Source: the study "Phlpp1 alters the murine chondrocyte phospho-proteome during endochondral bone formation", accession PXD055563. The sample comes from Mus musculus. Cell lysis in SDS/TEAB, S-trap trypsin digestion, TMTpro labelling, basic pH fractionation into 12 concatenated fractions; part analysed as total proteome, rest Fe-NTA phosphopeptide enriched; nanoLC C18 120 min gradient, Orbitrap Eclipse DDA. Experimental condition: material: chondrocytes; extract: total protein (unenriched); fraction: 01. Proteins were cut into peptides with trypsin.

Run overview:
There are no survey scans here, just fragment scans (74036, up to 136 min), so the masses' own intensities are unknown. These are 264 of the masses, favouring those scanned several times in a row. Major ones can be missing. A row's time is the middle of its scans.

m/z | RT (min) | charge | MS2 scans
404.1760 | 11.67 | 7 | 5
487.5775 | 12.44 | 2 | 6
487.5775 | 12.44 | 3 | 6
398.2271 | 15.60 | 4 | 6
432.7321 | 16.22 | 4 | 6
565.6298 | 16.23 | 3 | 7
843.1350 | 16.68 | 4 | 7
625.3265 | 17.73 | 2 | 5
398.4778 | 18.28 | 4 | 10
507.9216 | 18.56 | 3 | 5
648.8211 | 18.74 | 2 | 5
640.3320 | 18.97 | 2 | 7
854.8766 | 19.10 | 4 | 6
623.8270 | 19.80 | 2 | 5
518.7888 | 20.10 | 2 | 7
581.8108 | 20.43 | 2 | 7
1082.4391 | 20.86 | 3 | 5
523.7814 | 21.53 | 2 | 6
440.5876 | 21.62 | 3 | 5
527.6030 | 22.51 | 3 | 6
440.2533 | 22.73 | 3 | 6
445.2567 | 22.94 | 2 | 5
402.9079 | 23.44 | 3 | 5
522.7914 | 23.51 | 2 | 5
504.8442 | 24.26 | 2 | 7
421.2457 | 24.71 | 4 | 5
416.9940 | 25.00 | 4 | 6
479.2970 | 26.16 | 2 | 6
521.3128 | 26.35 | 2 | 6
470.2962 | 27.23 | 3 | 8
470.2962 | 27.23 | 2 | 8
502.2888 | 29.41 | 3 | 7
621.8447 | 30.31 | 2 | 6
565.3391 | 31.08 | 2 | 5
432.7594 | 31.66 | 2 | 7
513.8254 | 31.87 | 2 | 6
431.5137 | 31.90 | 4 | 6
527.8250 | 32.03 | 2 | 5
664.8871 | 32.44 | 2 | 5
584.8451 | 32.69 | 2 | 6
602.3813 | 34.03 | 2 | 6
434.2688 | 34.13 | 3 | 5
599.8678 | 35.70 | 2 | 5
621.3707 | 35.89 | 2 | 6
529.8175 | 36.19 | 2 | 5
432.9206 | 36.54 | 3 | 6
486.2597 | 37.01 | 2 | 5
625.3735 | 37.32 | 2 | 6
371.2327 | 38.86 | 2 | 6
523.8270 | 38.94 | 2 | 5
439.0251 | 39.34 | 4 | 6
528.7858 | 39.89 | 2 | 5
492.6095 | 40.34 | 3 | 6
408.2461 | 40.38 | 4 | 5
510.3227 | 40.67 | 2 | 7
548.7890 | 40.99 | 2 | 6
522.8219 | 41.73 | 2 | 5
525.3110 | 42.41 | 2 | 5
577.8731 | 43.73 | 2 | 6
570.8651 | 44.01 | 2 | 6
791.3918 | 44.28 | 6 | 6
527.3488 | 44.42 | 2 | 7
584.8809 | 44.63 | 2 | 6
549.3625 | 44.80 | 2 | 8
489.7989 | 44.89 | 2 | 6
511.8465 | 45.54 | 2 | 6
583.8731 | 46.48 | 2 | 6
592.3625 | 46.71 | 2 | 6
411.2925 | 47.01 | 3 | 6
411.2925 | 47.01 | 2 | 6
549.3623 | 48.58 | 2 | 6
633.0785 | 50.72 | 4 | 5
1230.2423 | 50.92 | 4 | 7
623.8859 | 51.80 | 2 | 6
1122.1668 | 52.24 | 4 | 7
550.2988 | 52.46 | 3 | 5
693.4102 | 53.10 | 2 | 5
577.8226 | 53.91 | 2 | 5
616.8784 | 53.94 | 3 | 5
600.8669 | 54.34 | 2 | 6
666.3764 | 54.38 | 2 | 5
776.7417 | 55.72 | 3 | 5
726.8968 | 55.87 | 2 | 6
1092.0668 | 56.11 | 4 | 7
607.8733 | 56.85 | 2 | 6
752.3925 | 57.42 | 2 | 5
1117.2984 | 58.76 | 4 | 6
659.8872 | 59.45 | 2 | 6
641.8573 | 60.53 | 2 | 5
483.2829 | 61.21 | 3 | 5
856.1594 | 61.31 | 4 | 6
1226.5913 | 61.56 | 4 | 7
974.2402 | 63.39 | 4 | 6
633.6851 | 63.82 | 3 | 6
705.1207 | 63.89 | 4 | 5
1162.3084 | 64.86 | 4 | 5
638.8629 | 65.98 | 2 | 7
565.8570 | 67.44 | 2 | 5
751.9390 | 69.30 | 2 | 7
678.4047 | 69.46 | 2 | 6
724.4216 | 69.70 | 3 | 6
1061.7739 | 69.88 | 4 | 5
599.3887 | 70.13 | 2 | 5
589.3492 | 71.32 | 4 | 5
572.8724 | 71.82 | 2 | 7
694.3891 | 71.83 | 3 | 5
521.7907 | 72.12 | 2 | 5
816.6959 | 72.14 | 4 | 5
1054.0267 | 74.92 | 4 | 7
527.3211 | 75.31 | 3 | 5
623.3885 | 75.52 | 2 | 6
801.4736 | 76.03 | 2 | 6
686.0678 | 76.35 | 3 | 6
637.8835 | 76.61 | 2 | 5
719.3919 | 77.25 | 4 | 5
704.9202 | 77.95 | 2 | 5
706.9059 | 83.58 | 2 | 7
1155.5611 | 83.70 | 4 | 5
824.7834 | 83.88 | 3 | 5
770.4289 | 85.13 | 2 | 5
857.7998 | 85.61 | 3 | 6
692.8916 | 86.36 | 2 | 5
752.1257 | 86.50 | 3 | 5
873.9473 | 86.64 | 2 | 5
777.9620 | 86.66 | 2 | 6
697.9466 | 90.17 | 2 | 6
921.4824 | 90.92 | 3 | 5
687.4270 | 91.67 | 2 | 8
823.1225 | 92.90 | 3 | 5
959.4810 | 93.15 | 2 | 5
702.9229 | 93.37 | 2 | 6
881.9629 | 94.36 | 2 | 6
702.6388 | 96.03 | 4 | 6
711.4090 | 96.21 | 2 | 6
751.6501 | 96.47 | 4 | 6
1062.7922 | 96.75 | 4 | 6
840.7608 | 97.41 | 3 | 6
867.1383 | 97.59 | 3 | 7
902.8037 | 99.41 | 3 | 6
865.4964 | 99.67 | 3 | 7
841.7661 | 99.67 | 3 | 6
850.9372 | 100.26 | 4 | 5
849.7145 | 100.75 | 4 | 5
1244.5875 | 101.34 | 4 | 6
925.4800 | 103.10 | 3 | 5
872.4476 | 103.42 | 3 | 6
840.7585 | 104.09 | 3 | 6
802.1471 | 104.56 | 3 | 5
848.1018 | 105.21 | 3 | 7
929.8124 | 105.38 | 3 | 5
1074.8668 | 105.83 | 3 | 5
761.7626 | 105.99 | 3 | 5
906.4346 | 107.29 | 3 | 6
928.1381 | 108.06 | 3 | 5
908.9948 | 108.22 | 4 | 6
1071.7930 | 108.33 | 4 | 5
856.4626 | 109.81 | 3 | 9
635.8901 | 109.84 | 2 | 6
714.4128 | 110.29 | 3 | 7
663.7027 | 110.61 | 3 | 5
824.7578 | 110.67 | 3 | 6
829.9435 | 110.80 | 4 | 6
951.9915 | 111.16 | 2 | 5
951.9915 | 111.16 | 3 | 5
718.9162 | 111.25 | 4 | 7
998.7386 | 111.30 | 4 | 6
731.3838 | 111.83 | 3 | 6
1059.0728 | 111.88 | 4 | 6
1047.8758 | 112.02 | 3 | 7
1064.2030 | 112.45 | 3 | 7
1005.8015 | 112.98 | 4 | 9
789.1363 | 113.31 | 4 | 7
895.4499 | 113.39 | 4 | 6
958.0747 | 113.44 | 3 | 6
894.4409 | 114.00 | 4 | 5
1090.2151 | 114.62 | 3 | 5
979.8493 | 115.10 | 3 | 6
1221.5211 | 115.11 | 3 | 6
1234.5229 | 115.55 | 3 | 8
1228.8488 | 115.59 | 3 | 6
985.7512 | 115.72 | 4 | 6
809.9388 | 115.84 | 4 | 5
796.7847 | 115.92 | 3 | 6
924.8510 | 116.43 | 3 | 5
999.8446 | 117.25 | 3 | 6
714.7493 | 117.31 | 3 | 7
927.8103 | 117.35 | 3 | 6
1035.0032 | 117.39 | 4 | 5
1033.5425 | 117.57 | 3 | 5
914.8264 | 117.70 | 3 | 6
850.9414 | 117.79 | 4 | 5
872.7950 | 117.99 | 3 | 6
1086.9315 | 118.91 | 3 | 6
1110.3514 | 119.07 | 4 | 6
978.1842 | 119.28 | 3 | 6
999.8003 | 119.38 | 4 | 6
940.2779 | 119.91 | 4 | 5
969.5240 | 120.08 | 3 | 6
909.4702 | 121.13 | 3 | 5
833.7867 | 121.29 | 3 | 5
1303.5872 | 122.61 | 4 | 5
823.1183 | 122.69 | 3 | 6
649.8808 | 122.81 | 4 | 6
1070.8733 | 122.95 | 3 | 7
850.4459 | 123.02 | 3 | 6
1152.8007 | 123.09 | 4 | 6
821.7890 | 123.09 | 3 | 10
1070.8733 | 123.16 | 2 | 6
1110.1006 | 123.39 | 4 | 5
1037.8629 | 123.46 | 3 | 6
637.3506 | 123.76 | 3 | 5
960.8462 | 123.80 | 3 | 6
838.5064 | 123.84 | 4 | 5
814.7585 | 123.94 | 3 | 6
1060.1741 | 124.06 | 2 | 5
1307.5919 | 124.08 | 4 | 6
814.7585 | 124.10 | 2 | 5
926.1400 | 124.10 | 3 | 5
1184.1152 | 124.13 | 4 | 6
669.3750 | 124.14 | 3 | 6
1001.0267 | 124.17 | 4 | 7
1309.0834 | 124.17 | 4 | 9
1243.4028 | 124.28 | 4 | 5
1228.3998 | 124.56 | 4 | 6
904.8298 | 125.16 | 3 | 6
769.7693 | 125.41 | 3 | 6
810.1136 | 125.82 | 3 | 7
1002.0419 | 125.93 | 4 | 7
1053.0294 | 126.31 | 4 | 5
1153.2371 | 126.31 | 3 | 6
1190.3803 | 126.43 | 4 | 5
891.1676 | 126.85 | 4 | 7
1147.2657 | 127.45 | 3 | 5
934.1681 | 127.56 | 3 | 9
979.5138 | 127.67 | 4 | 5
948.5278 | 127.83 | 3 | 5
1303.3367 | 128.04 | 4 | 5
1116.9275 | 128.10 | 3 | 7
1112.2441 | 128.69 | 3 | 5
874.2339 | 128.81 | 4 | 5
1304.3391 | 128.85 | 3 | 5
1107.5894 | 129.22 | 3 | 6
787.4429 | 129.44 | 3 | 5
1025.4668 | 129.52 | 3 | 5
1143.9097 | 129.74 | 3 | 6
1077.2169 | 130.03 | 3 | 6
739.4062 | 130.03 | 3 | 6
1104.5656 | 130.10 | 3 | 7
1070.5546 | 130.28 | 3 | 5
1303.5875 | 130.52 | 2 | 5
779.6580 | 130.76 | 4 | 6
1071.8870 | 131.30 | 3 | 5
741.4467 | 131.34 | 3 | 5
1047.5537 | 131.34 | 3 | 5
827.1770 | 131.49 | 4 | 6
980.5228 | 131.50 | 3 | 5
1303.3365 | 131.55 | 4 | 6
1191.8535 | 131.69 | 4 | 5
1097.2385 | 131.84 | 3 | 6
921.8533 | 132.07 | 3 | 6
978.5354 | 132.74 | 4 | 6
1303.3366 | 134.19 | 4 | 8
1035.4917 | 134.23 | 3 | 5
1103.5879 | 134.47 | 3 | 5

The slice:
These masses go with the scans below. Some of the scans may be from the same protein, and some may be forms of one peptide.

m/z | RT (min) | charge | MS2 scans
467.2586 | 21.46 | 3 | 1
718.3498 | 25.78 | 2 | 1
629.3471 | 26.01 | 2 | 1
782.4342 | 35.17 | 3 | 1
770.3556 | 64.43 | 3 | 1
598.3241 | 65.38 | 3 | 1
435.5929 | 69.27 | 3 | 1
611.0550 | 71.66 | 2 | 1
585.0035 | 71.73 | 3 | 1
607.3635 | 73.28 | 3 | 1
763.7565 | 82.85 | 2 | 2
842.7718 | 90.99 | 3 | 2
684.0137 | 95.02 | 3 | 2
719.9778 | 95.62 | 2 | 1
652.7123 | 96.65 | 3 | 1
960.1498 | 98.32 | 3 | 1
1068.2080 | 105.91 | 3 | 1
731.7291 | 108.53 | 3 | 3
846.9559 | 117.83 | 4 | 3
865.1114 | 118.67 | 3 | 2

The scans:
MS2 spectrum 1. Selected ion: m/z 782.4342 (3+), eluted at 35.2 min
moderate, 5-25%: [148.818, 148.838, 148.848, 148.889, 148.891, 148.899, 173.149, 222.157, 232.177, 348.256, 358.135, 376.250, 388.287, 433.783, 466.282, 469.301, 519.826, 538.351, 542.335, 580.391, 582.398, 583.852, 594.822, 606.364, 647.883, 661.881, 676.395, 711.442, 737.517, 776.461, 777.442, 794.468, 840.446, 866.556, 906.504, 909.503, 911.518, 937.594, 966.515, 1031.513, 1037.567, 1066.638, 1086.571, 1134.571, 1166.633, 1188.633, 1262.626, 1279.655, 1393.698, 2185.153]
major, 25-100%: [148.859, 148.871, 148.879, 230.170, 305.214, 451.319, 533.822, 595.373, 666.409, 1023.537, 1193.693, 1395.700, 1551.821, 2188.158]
Match: [TMTpro]-K[TMTpro]EAEQQGGDQAGSK[TMTpro] (99%)
From: Solute carrier family 38 member 10 (Slc38a10, Q5I012)
Fragment assignments:
595.37 y3
451.32 y1
1551.82 b9
666.41 y4
305.21 intact tag
1023.54 y8
533.82 b4^2+
538.35 y2
777.44 y5-NH3
661.88 b6^2+
433.78 b2^2+
1066.64 b4
794.47 y5
937.59 b3
737.52 b1
909.50 y6
469.30 b3^2+
966.52 y7
840.45 b10^2+
776.46 y5-H2O
1262.63 y10-NH3
866.56 b2
1134.57 y9-NH3
358.14 internal-QGGD
1279.66 y10

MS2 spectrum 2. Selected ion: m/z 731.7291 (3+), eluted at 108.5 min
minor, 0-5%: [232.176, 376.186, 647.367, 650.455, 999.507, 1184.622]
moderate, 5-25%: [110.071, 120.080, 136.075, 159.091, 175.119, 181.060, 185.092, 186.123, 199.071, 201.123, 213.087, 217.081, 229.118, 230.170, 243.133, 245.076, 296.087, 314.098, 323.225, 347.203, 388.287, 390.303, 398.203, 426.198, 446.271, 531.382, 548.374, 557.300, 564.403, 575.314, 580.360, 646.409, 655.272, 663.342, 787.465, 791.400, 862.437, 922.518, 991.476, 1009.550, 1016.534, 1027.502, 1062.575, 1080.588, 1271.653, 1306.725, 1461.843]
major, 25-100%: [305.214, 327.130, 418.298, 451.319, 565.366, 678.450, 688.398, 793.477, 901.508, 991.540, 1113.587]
Match: [TMTpro]-IFLDESAPDNVLEVTAR (99%)
From: E3 ubiquitin-protein ligase HECTD1 (Hectd1, Q69ZR2)
Fragment assignments:
1113.59 y10
565.37 b2
418.30 b1
793.48 b4
688.40 y6
678.45 b3
901.51 y8
327.13 internal-PDN
991.54 b6-H2O
305.21 intact tag
120.08 F immonium
1016.53 y9
575.31 y5
922.52 b5
390.30 a1
175.12 y1
446.27 y4
1009.55 b6
213.09 internal-PD
787.47 y7
426.20 internal-PDNV
1080.59 b7
245.08 internal-DE
1062.58 b7-H2O
229.12 internal-LD
185.09 internal-PD-CO
347.20 y3
199.07 internal-ES-H2O
201.12 internal-VT
1271.65 y12
243.13 internal-LE
217.08 internal-ES
557.30 y10^2+
999.51 y9-NH3
1184.62 y11
650.46 a3
376.19 internal-FLD

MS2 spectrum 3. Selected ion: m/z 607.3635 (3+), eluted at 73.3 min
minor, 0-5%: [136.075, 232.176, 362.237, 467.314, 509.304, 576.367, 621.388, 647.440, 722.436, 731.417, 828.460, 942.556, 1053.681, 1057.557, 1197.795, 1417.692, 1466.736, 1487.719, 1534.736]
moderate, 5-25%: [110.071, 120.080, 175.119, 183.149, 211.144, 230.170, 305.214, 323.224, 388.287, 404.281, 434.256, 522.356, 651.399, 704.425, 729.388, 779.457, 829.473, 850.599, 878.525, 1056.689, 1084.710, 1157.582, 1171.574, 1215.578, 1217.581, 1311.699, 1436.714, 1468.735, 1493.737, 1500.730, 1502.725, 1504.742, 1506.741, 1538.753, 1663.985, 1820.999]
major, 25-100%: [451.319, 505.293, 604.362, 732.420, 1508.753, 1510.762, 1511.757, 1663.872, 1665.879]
Match: [TMTpro]-EAVQPLVGAEAK[TMTpro] (99%)
From: Solute carrier family 38 member 10 (Slc38a10, Q5I012)
Fragment assignments:
732.42 b4
604.36 b3
451.32 y1
505.29 b2
522.36 y2
779.46 y5
305.21 intact tag
651.40 y3
434.26 b1
704.43 y4-H2O
878.53 y6
829.47 b5
942.56 b6
576.37 a3
722.44 y4

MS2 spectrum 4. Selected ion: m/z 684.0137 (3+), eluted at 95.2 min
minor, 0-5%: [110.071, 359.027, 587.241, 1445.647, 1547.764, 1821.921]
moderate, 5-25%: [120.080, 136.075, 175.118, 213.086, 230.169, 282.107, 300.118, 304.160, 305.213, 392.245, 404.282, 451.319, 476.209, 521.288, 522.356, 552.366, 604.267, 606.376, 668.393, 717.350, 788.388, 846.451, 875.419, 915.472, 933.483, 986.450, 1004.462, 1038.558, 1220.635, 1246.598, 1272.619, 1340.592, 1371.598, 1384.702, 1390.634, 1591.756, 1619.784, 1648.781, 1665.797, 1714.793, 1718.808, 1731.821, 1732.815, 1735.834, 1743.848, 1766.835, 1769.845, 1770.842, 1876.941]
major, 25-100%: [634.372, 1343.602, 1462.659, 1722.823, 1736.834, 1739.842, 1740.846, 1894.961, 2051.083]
Match: [TMTpro]-SELPDSIESALQGDER (99%)
From: E3 ubiquitin-protein ligase HECTD1 (Hectd1, Q69ZR2)
Fragment assignments:
634.37 b3
521.29 b2
304.16 y2
875.42 y8
1004.46 y9
915.47 b6-H2O
933.48 b6
846.45 b5
305.21 intact tag
717.35 y6
392.25 b1
282.11 internal-PDS-H2O
175.12 y1
788.39 y7
604.27 y5
606.38 a3
300.12 internal-PDS
986.45 y9-H2O
476.21 y4
587.24 y5-NH3

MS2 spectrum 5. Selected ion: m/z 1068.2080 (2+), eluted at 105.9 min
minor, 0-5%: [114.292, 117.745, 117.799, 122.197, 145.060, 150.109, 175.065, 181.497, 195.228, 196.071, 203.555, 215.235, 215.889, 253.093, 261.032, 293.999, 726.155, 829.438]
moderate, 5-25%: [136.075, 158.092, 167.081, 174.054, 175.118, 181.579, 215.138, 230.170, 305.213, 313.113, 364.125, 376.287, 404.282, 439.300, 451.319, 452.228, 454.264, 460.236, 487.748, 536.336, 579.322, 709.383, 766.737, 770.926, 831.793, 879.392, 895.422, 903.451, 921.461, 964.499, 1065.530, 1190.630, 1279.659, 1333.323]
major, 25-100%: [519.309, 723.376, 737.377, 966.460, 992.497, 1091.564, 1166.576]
Match: not identified

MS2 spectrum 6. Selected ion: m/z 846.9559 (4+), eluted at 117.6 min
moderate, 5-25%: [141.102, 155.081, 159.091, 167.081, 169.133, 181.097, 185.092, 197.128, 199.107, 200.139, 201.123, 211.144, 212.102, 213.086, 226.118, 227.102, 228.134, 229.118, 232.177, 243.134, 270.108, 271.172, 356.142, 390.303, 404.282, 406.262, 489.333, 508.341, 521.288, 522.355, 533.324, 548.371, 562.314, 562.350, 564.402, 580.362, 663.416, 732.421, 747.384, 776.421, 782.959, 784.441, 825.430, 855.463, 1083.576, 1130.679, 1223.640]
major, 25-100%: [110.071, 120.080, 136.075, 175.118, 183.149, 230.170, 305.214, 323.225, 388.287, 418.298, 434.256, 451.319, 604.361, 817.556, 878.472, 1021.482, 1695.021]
Match: unassigned

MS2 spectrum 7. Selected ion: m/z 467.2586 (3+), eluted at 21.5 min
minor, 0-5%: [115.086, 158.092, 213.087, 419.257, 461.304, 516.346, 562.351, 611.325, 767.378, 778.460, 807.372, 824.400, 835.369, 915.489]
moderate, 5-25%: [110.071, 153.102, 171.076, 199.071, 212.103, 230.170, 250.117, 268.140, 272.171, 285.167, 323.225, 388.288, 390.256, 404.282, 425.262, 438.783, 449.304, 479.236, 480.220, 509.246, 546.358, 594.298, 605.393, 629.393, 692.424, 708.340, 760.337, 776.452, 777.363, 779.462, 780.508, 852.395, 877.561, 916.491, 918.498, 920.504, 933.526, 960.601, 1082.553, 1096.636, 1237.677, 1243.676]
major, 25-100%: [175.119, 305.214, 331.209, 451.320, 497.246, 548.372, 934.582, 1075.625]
Match: QRPDPNSGPK[TMTpro] (99%)
From: Solute carrier family 38 member 10 (Slc38a10, Q5I012)
Fragment assignments:
548.37 y2
451.32 y1
497.25 b4
305.21 intact tag
480.22 b4-NH3
268.14 b2-NH3
605.39 y3
594.30 b5
708.34 b6
285.17 b2
479.24 b4-H2O
852.40 b8
692.42 y4
777.36 b7-H2O
824.40 a8
835.37 b8-NH3

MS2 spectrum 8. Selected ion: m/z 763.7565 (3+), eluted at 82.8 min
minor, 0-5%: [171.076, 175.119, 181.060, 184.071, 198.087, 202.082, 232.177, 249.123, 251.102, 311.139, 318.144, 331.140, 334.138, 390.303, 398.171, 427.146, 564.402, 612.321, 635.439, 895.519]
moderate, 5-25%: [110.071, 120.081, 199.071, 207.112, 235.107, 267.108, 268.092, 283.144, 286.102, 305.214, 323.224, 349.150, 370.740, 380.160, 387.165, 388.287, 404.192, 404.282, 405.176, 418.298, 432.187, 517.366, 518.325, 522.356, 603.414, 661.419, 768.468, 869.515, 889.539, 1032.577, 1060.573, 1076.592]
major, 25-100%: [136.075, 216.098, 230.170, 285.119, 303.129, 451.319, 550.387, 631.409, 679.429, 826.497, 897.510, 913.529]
Match: [TMTpro]-VNIHEYYLGNM[Oxidation]LAK[TMTpro] (99%)
From: Endoplasmic reticulum lectin 1 (Erlec1, Q8VEH8)
Fragment assignments:
451.32 y1
897.51 b5
631.41 b3
136.08 Y immonium
768.47 b4
305.21 intact tag
110.07 H immonium
518.33 b2
1060.57 b6
522.36 y2
432.19 internal-LGNM[Oxidation]
404.28 b1
1032.58 a6
603.41 a3
869.52 a5
889.54 y6-CH4SO
635.44 y3
612.32 b7^2+

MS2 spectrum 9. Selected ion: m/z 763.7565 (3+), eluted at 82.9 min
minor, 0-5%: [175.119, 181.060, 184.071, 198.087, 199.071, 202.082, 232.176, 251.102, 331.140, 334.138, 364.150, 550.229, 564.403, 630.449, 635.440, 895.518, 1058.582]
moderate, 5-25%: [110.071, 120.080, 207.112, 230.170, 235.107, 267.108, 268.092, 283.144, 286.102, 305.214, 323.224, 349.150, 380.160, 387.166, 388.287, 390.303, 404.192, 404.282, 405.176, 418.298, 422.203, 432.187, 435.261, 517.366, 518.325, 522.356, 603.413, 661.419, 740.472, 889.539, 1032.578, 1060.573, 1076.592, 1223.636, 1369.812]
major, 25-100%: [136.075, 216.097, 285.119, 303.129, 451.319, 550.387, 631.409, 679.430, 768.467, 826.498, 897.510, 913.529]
Same precursor as scan 8 and at about the same time. Shared peaks include that scan's b2, b3, b4, b5, b6, y1, y2 and y3.
Match: [TMTpro]-VNIHEYYLGNM[Oxidation]LAK[TMTpro] (99%)
From: Endoplasmic reticulum lectin 1 (Erlec1, Q8VEH8)
Fragment assignments:
451.32 y1
897.51 b5
631.41 b3
768.47 b4
136.08 Y immonium
305.21 intact tag
110.07 H immonium
1060.57 b6
518.33 b2
522.36 y2
432.19 internal-LGNM[Oxidation]
740.47 a4
603.41 a3
404.28 b1
1032.58 a6
889.54 y6-CH4SO
1223.64 b7
635.44 y3

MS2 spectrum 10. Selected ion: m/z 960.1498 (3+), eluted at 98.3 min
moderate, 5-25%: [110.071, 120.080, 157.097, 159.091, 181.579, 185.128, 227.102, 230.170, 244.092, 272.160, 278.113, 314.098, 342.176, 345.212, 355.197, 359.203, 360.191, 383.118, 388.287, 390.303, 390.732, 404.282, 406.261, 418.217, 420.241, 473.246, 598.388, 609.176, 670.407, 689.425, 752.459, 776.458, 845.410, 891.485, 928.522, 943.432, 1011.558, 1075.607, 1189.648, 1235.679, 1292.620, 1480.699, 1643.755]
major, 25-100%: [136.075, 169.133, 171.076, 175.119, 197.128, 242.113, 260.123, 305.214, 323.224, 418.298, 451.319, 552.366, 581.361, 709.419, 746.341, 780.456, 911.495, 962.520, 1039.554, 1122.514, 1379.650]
Match: [TMTpro]-LYQAMQPVYTSGIYNVGSENPSR (99%)
From: Tensin-3 (Tns3, Q5SSZ5)
Fragment assignments:
780.46 b4
709.42 b3
1039.55 b6
418.30 b1
911.50 b5
581.36 b2
1122.51 y10
136.08 Y immonium
746.34 y7
305.21 intact tag
175.12 y1
1379.65 y13
169.13 internal-PV-CO
197.13 internal-PV
1292.62 y12
473.25 y4
1643.76 y15
1480.70 y14
342.18 y3-NH3
845.41 y8
390.30 a1
359.20 y3
752.46 a4
1011.56 a6
278.11 internal-YN
244.09 internal-EN
360.19 internal-PVY
1235.68 b8
157.10 internal-VG

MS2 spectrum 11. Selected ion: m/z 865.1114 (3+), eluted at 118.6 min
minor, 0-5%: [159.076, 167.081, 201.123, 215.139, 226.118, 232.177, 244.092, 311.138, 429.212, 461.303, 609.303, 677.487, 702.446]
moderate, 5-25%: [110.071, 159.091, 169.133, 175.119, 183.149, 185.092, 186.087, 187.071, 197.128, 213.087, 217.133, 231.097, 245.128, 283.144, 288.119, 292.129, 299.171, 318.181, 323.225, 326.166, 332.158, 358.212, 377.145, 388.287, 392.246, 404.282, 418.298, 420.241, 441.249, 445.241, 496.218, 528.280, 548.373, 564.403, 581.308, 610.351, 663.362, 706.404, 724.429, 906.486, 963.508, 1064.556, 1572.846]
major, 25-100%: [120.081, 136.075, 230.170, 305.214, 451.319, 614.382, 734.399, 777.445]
Match: FYQGIFVSPFLTETGEYYK[TMTpro] (99%)
From: Cullin-2 (Cul2, Q9D4H8)
Fragment assignments:
451.32 y1
614.38 y2
136.08 Y immonium
120.08 F immonium
777.45 y3
305.21 intact tag
283.14 a2
245.13 internal-PF
963.51 y5
1064.56 y6
332.16 internal-SPF
217.13 internal-PF-CO
358.21 internal-PFL
496.22 b4
185.09 internal-SP
197.13 internal-LT-H2O
213.09 internal-TE-H2O
445.24 internal-SPFL
288.12 internal-ETG
292.13 internal-YQ
299.17 internal-QGI
581.31 a5
318.18 internal-GIF
906.49 y4
231.10 internal-TE
186.09 internal-QG
187.07 internal-GE
215.14 internal-LT
159.08 internal-TG
311.14 b2
609.30 b5
167.08 internal-SP-H2O

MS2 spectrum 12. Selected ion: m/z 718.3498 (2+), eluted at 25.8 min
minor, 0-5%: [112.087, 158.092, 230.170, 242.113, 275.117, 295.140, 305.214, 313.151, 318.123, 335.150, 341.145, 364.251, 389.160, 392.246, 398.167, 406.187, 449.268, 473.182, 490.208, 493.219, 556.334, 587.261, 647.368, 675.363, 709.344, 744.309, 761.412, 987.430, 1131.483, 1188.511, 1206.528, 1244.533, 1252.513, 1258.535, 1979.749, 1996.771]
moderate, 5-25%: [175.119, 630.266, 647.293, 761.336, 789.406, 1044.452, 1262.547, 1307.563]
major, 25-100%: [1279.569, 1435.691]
Match: [TMTpro]-SGPENPGSAC[Carbamidomethyl]R (99%)
From: Coagulation factor V (F5, O88783)
Fragment assignments:
1435.69 prec
647.29 y6
761.34 y7
789.41 b5
175.12 y1
630.27 y6-NH3
1044.45 y10
987.43 y9
392.25 b1
675.36 b4
449.27 b2
744.31 y7-NH3
318.12 y2-NH3
305.21 intact tag
313.15 internal-PGSA
647.37 a4
158.09 y1-NH3
335.15 y2
406.19 y3
364.25 a1
398.17 internal-GPEN
341.15 internal-PEN
709.34 prec-H2O^2+
242.11 internal-PGS
389.16 y3-NH3
493.22 y4
112.09 R-NH3 immonium
473.18 internal-PGSAC[Carbamidomethyl]
761.41 a5

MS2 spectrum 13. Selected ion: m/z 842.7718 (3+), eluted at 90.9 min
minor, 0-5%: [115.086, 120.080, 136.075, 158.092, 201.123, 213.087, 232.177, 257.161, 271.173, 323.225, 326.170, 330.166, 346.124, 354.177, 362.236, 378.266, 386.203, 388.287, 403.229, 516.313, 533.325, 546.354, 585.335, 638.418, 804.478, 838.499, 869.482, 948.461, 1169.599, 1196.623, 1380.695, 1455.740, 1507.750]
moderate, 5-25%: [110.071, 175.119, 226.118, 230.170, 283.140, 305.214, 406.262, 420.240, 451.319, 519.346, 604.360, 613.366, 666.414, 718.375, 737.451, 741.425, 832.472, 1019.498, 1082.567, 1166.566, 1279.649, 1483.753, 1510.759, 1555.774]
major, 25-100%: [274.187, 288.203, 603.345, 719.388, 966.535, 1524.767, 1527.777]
Match: [TMTpro]-DLADLPAGGSETEPQGAPIDLR (99%)
From: Solute carrier family 38 member 10 (Slc38a10, Q5I012)
Fragment assignments:
719.39 b4
288.20 y2
966.54 y9
175.12 y1
832.47 b5
305.21 intact tag
613.37 y5
420.24 b1
226.12 internal-PAG
741.43 y7
604.36 b3
283.14 internal-PQG
158.09 y1-NH3
533.33 b2
326.17 internal-DLP
804.48 a5
1196.62 y11
516.31 y4
869.48 y8
403.23 y3
354.18 internal-PQGA
271.17 y2-NH3
386.20 y3-NH3
Probably co-isolated: [TMTpro]-TLFATEDSLEVR (2+), giving y2 274.19, b2 519.35, y5 603.35, b3 666.41, y6 718.38, b4 737.45, b5 838.50, y8 948.46, y9 1019.50, b7 1082.57, y10 1166.57, b8 1169.60, y11 1279.65

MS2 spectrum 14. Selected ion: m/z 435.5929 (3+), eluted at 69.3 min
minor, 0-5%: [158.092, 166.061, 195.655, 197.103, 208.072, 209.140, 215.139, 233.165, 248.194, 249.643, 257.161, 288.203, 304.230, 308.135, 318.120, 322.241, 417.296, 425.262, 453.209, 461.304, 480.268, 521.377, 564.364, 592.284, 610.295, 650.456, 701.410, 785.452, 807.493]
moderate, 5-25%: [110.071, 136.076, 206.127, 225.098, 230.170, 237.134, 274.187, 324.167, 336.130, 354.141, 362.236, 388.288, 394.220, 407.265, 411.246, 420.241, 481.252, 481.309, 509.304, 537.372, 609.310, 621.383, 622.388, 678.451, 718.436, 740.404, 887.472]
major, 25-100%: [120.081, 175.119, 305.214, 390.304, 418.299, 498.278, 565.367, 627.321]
Match: [TMTpro]-IFLESHVR (99%)
From: Cullin-2 (Cul2, Q9D4H8)
Fragment assignments:
418.30 b1
565.37 b2
120.08 F immonium
498.28 y4
627.32 y5
305.21 intact tag
390.30 a1
175.12 y1
110.07 H immonium
740.40 y6
225.10 internal-SH
274.19 y2
609.31 y5-H2O
411.25 y3
537.37 a2
336.13 internal-ESH-H2O
206.13 y3^2+
887.47 y7
354.14 internal-ESH
678.45 b3
237.13 internal-HV
394.22 y3-NH3
324.17 internal-SHV
481.25 y4-NH3
209.14 internal-HV-CO
249.64 y4^2+
257.16 y2-NH3
650.46 a3
610.30 y5-NH3
453.21 internal-ESHV
158.09 y1-NH3
197.10 internal-SH-CO
480.27 y4-H2O
807.49 b4

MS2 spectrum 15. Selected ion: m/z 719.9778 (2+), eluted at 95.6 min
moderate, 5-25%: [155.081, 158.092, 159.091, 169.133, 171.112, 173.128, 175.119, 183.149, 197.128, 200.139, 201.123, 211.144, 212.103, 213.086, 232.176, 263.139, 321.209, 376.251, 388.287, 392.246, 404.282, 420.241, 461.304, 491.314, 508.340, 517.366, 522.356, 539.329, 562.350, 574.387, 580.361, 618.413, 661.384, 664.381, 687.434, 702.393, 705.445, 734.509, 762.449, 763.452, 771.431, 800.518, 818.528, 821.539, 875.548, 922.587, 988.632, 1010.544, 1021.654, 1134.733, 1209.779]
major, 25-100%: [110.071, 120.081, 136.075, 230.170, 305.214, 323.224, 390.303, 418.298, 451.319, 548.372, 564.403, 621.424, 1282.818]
Match: [TMTpro]-IVTSLGLK[TMTpro] (99%)
From: Elongation factor-like GTPase 1 (Efl1, Q8C0D5)
Fragment assignments:
451.32 y1
418.30 b1
305.21 intact tag
390.30 a1
621.42 y3
564.40 y2
517.37 b2
875.55 b6
705.45 b4
618.41 b3
922.59 y6
1021.65 y7
821.54 y5
818.53 b5
800.52 b5-H2O
734.51 y4
687.43 b4-H2O
988.63 b7

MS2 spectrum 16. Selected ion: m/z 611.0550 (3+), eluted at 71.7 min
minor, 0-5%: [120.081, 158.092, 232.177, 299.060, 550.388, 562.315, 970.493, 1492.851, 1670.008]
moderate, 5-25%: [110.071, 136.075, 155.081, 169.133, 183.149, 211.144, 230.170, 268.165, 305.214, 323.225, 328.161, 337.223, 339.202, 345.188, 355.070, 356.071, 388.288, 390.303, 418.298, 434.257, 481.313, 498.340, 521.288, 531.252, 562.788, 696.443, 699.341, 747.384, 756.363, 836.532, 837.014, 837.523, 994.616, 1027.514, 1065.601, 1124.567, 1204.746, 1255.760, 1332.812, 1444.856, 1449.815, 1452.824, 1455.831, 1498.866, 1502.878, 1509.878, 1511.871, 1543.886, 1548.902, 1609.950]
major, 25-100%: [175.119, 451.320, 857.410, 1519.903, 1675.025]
Match: [TMTpro]-EQK[TMTpro]PLQPLLR picked at isotope +1 (85%)
From: Tensin-3 (Tns3, Q5SSZ5)
Fragment assignments:
175.12 y1
305.21 intact tag
836.53 y7
994.62 b3
498.34 y4
1332.81 b6
434.26 b1
481.31 y4-NH3
1204.75 b5
158.09 y1-NH3
562.32 b2

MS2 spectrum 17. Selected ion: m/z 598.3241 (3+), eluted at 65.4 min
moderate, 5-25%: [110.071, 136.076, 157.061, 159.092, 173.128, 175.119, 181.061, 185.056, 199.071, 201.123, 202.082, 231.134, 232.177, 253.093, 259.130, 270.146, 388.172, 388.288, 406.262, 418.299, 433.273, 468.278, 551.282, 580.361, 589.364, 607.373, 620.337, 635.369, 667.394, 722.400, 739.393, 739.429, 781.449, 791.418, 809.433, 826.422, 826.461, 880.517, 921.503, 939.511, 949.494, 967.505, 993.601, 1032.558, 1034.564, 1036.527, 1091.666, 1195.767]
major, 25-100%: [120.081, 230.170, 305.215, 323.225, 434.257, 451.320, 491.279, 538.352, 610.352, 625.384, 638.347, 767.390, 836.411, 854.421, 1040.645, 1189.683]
Match: [TMTpro]-EGFESISNSSK[TMTpro] (99%)
From: Conserved oligomeric Golgi complex subunit 1 (Cog1, Q9Z160)
Fragment assignments:
451.32 y1
854.42 b5
767.39 b4
836.41 b5-H2O
638.35 b3
491.28 b2
538.35 y2
625.38 y3
434.26 b1
305.22 intact tag
610.35 a3
120.08 F immonium
809.43 y5-NH3
826.46 y5
173.13 internal-SI-CO
739.43 y4
202.08 internal-SN
739.39 a4
722.40 y4-NH3
826.42 a5
607.37 y3-H2O
201.12 internal-SI
1036.53 b7-H2O
939.51 a6
949.49 b6-H2O
406.26 a1
620.34 b3-H2O
967.51 b6

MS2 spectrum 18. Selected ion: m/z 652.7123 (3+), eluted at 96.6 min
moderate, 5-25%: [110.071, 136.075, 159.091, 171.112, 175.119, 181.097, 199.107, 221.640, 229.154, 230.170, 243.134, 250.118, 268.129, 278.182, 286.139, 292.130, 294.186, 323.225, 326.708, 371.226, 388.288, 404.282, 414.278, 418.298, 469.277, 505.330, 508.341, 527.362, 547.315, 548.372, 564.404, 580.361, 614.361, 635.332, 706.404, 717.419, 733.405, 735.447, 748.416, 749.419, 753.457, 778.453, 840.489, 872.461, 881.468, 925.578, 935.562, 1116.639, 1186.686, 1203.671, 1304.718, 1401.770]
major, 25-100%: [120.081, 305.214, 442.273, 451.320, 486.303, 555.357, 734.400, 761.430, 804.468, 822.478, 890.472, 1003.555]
Match: [TMTpro]-HLPTSIIEFQPTLR (99%)
From: Conserved oligomeric Golgi complex subunit 1 (Cog1, Q9Z160)
Fragment assignments:
555.36 b2
442.27 b1
890.47 y7
1003.56 y8
822.48 b5-H2O
761.43 y6
120.08 F immonium
486.30 y4
305.21 intact tag
1203.67 y10
175.12 y1
840.49 b5
268.13 internal-PTS-H2O
110.07 H immonium
469.28 y4-NH3
414.28 a1
935.56 b6-H2O
527.36 a2
735.45 b4-H2O
753.46 b4
1304.72 y11
1116.64 y9
614.36 y5
278.18 b2^2+
199.11 internal-PT
749.42 y13-NH3^2+
243.13 internal-IE
181.10 internal-PT-H2O
1401.77 y12
221.64 b1^2+
286.14 internal-PTS
326.71 b3^2+
872.46 y7-H2O
171.11 internal-PT-CO

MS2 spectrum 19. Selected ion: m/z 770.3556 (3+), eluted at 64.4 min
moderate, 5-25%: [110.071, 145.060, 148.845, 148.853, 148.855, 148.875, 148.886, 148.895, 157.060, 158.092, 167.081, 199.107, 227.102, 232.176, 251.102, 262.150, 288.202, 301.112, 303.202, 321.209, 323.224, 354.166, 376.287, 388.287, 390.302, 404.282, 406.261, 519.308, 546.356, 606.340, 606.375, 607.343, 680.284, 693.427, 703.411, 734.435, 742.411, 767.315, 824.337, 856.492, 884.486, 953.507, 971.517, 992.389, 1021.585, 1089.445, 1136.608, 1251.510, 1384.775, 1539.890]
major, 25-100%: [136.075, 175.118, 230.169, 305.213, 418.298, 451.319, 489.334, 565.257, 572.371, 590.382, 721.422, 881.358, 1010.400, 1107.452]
Match: [TMTpro]-LATMYSSGSPEGGSDSSESR (99%)
From: E3 ubiquitin-protein ligase HECTD1 (Hectd1, Q69ZR2)
Fragment assignments:
590.38 b3
721.42 b4
881.36 y9
1107.45 y11
136.08 Y immonium
565.26 y5
1010.40 y10
418.30 b1
305.21 intact tag
489.33 b2
175.12 y1
572.37 b3-H2O
262.15 y2
199.11 internal-PE-CO
703.41 b4-H2O
884.49 b5
227.10 internal-PE
992.39 y10-H2O
693.43 a4
824.34 y8
390.30 a1
856.49 a5
1089.45 y11-H2O
953.51 b6-H2O
158.09 y1-NH3
971.52 b6
145.06 internal-SG
767.32 y7
680.28 y6
1251.51 y13
251.10 internal-YS

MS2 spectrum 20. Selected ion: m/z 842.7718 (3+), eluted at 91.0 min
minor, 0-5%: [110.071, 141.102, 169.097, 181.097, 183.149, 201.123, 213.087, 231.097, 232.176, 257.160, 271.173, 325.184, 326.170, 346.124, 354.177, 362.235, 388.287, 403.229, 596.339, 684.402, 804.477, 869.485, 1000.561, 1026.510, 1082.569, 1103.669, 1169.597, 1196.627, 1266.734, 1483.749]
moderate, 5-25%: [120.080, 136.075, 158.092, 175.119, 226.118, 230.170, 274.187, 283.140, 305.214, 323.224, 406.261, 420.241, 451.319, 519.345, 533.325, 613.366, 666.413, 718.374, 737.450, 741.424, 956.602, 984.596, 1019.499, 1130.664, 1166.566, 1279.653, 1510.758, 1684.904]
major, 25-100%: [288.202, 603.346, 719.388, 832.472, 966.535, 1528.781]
Same precursor as scan 13 and at about the same time. Shared peaks include that scan's y1, y2, y3, y5, y7, y8, y9 and y11.
Match: [TMTpro]-DLADLPAGGSETEPQGAPIDLR (99%)
From: Solute carrier family 38 member 10 (Slc38a10, Q5I012)
Fragment assignments:
719.39 b4
288.20 y2
966.54 y9
832.47 b5
175.12 y1
741.42 y7
613.37 y5
305.21 intact tag
226.12 internal-PAG
420.24 b1
533.33 b2
283.14 internal-PQG
158.09 y1-NH3
684.40 y6
1196.63 y11
1000.56 b7
326.17 internal-DLP
804.48 a5
354.18 internal-PQGA
271.17 y2-NH3
596.34 y5-NH3
869.49 y8
403.23 y3
Probably co-isolated: [TMTpro]-TLFATEDSLEVR (2+), giving y2 274.19, b2 519.35, y5 603.35, b3 666.41, y6 718.37, b4 737.45, y9 1019.50, b7 1082.57, y10 1166.57, b8 1169.60, y11 1279.65

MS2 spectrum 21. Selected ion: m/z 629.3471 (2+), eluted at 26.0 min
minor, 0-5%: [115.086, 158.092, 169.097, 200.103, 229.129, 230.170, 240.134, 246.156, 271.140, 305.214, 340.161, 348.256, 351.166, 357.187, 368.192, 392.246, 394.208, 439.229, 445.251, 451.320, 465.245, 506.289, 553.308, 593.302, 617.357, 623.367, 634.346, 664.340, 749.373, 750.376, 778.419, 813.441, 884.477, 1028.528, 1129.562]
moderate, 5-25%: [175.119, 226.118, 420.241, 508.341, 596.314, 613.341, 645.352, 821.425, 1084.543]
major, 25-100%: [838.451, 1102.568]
Match: [TMTpro]-DPQPAAQAR (99%)
From: Solute carrier family 38 member 10 (Slc38a10, Q5I012)
Fragment assignments:
838.45 y8
420.24 b1
645.35 b3
596.31 y6-NH3
613.34 y6
175.12 y1
226.12 internal-PQ
821.43 y8-NH3
368.19 internal-QPAA
305.21 intact tag
240.13 internal-PAA
439.23 internal-PAAQA
394.21 internal-PQPA
246.16 y2
169.10 internal-PA
465.25 internal-PQPAA
392.25 a1
158.09 y1-NH3
200.10 internal-AQ
884.48 b6
593.30 internal-PQPAAQ
617.36 a3
813.44 b5
445.25 y4
229.13 y2-NH3
357.19 y3-NH3
271.14 internal-AAQ

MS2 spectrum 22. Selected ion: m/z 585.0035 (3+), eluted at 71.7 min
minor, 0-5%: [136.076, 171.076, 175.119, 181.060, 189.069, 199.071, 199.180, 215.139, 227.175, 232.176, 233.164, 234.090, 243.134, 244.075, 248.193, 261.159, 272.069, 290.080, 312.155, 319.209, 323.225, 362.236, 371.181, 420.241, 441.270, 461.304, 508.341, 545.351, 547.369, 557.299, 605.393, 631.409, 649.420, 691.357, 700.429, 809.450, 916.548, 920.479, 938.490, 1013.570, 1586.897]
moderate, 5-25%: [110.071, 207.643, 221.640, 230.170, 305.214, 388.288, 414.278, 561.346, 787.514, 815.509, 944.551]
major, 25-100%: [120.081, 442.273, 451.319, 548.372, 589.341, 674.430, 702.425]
Match: [TMTpro]-HFLIEC[Carbamidomethyl]TPK[TMTpro] (99%)
From: Tensin-3 (Tns3, Q5SSZ5)
Fragment assignments:
589.34 b2
442.27 b1
548.37 y2
702.43 b3
120.08 F immonium
451.32 y1
674.43 a3
561.35 a2
414.28 a1
221.64 b1^2+
815.51 b4
305.21 intact tag
944.55 b5
787.51 a4
110.07 H immonium
649.42 y3
809.45 y4
243.13 internal-IE
199.18 internal-LI-CO
938.49 y5
261.16 internal-FL
215.14 internal-IE-CO
631.41 y3-H2O
233.16 internal-FL-CO
272.07 internal-EC[Carbamidomethyl]-H2O
920.48 y5-H2O
290.08 internal-EC[Carbamidomethyl]
227.18 internal-LI

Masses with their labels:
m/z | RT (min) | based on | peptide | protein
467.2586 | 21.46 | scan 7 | QRPDPNSGPK[TMTpro] | Slc38a10
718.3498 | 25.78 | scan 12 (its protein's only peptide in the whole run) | [TMTpro]-SGPENPGSAC[Carbamidomethyl]R | F5 (rests on one peptide)
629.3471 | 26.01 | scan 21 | [TMTpro]-DPQPAAQAR | Slc38a10
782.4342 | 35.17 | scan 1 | [TMTpro]-K[TMTpro]EAEQQGGDQAGSK[TMTpro] | Slc38a10
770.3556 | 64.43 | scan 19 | [TMTpro]-LATMYSSGSPEGGSDSSESR | Hectd1
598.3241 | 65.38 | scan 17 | [TMTpro]-EGFESISNSSK[TMTpro] | Cog1
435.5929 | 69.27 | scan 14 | [TMTpro]-IFLESHVR | Cul2
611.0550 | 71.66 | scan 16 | [TMTpro]-EQK[TMTpro]PLQPLLR picked at isotope +1 | Tns3
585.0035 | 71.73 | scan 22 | [TMTpro]-HFLIEC[Carbamidomethyl]TPK[TMTpro] | Tns3
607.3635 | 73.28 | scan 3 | [TMTpro]-EAVQPLVGAEAK[TMTpro] | Slc38a10
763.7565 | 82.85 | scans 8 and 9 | [TMTpro]-VNIHEYYLGNM[Oxidation]LAK[TMTpro] | Erlec1
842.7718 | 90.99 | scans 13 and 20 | [TMTpro]-DLADLPAGGSETEPQGAPIDLR | Slc38a10
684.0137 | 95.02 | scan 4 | [TMTpro]-SELPDSIESALQGDER | Hectd1
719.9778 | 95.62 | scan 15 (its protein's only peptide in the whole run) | [TMTpro]-IVTSLGLK[TMTpro] | Efl1 (rests on one peptide)
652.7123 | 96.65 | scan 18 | [TMTpro]-HLPTSIIEFQPTLR | Cog1
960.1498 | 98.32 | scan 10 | [TMTpro]-LYQAMQPVYTSGIYNVGSENPSR | Tns3
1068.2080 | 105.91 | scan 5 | unassigned | -
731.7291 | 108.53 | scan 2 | [TMTpro]-IFLDESAPDNVLEVTAR | Hectd1
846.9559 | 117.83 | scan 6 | unassigned | -
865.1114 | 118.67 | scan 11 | FYQGIFVSPFLTETGEYYK[TMTpro] | Cul2

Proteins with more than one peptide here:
- Scans 1, 3, 7, 13, 20 and 21: 5 peptides of Solute carrier family 38 member 10 (Slc38a10, Q5I012). These scans cover residues 598-606, 662-675, 810-831, 907-918 and 985-994 of its 1090 residues.
- Scans 2, 4 and 19: 3 peptides of E3 ubiquitin-protein ligase HECTD1 (Hectd1, Q69ZR2). These scans cover residues 60-76, 300-315 and 703-722 of its 2618 residues.
- Scans 10, 16 and 22: 3 peptides of Tensin-3 (Tns3, Q5SSZ5). These scans cover residues 203-225, 559-568 and 1231-1239 of its 1440 residues.
- Scans 11 and 14: 2 peptides of Cullin-2 (Cul2, Q9D4H8). These scans cover residues 63-70 and 202-220 of its 745 residues.
- Scans 17 and 18: 2 peptides of Conserved oligomeric Golgi complex subunit 1 (Cog1, Q9Z160). These scans cover residues 322-335 and 431-441 of its 980 residues.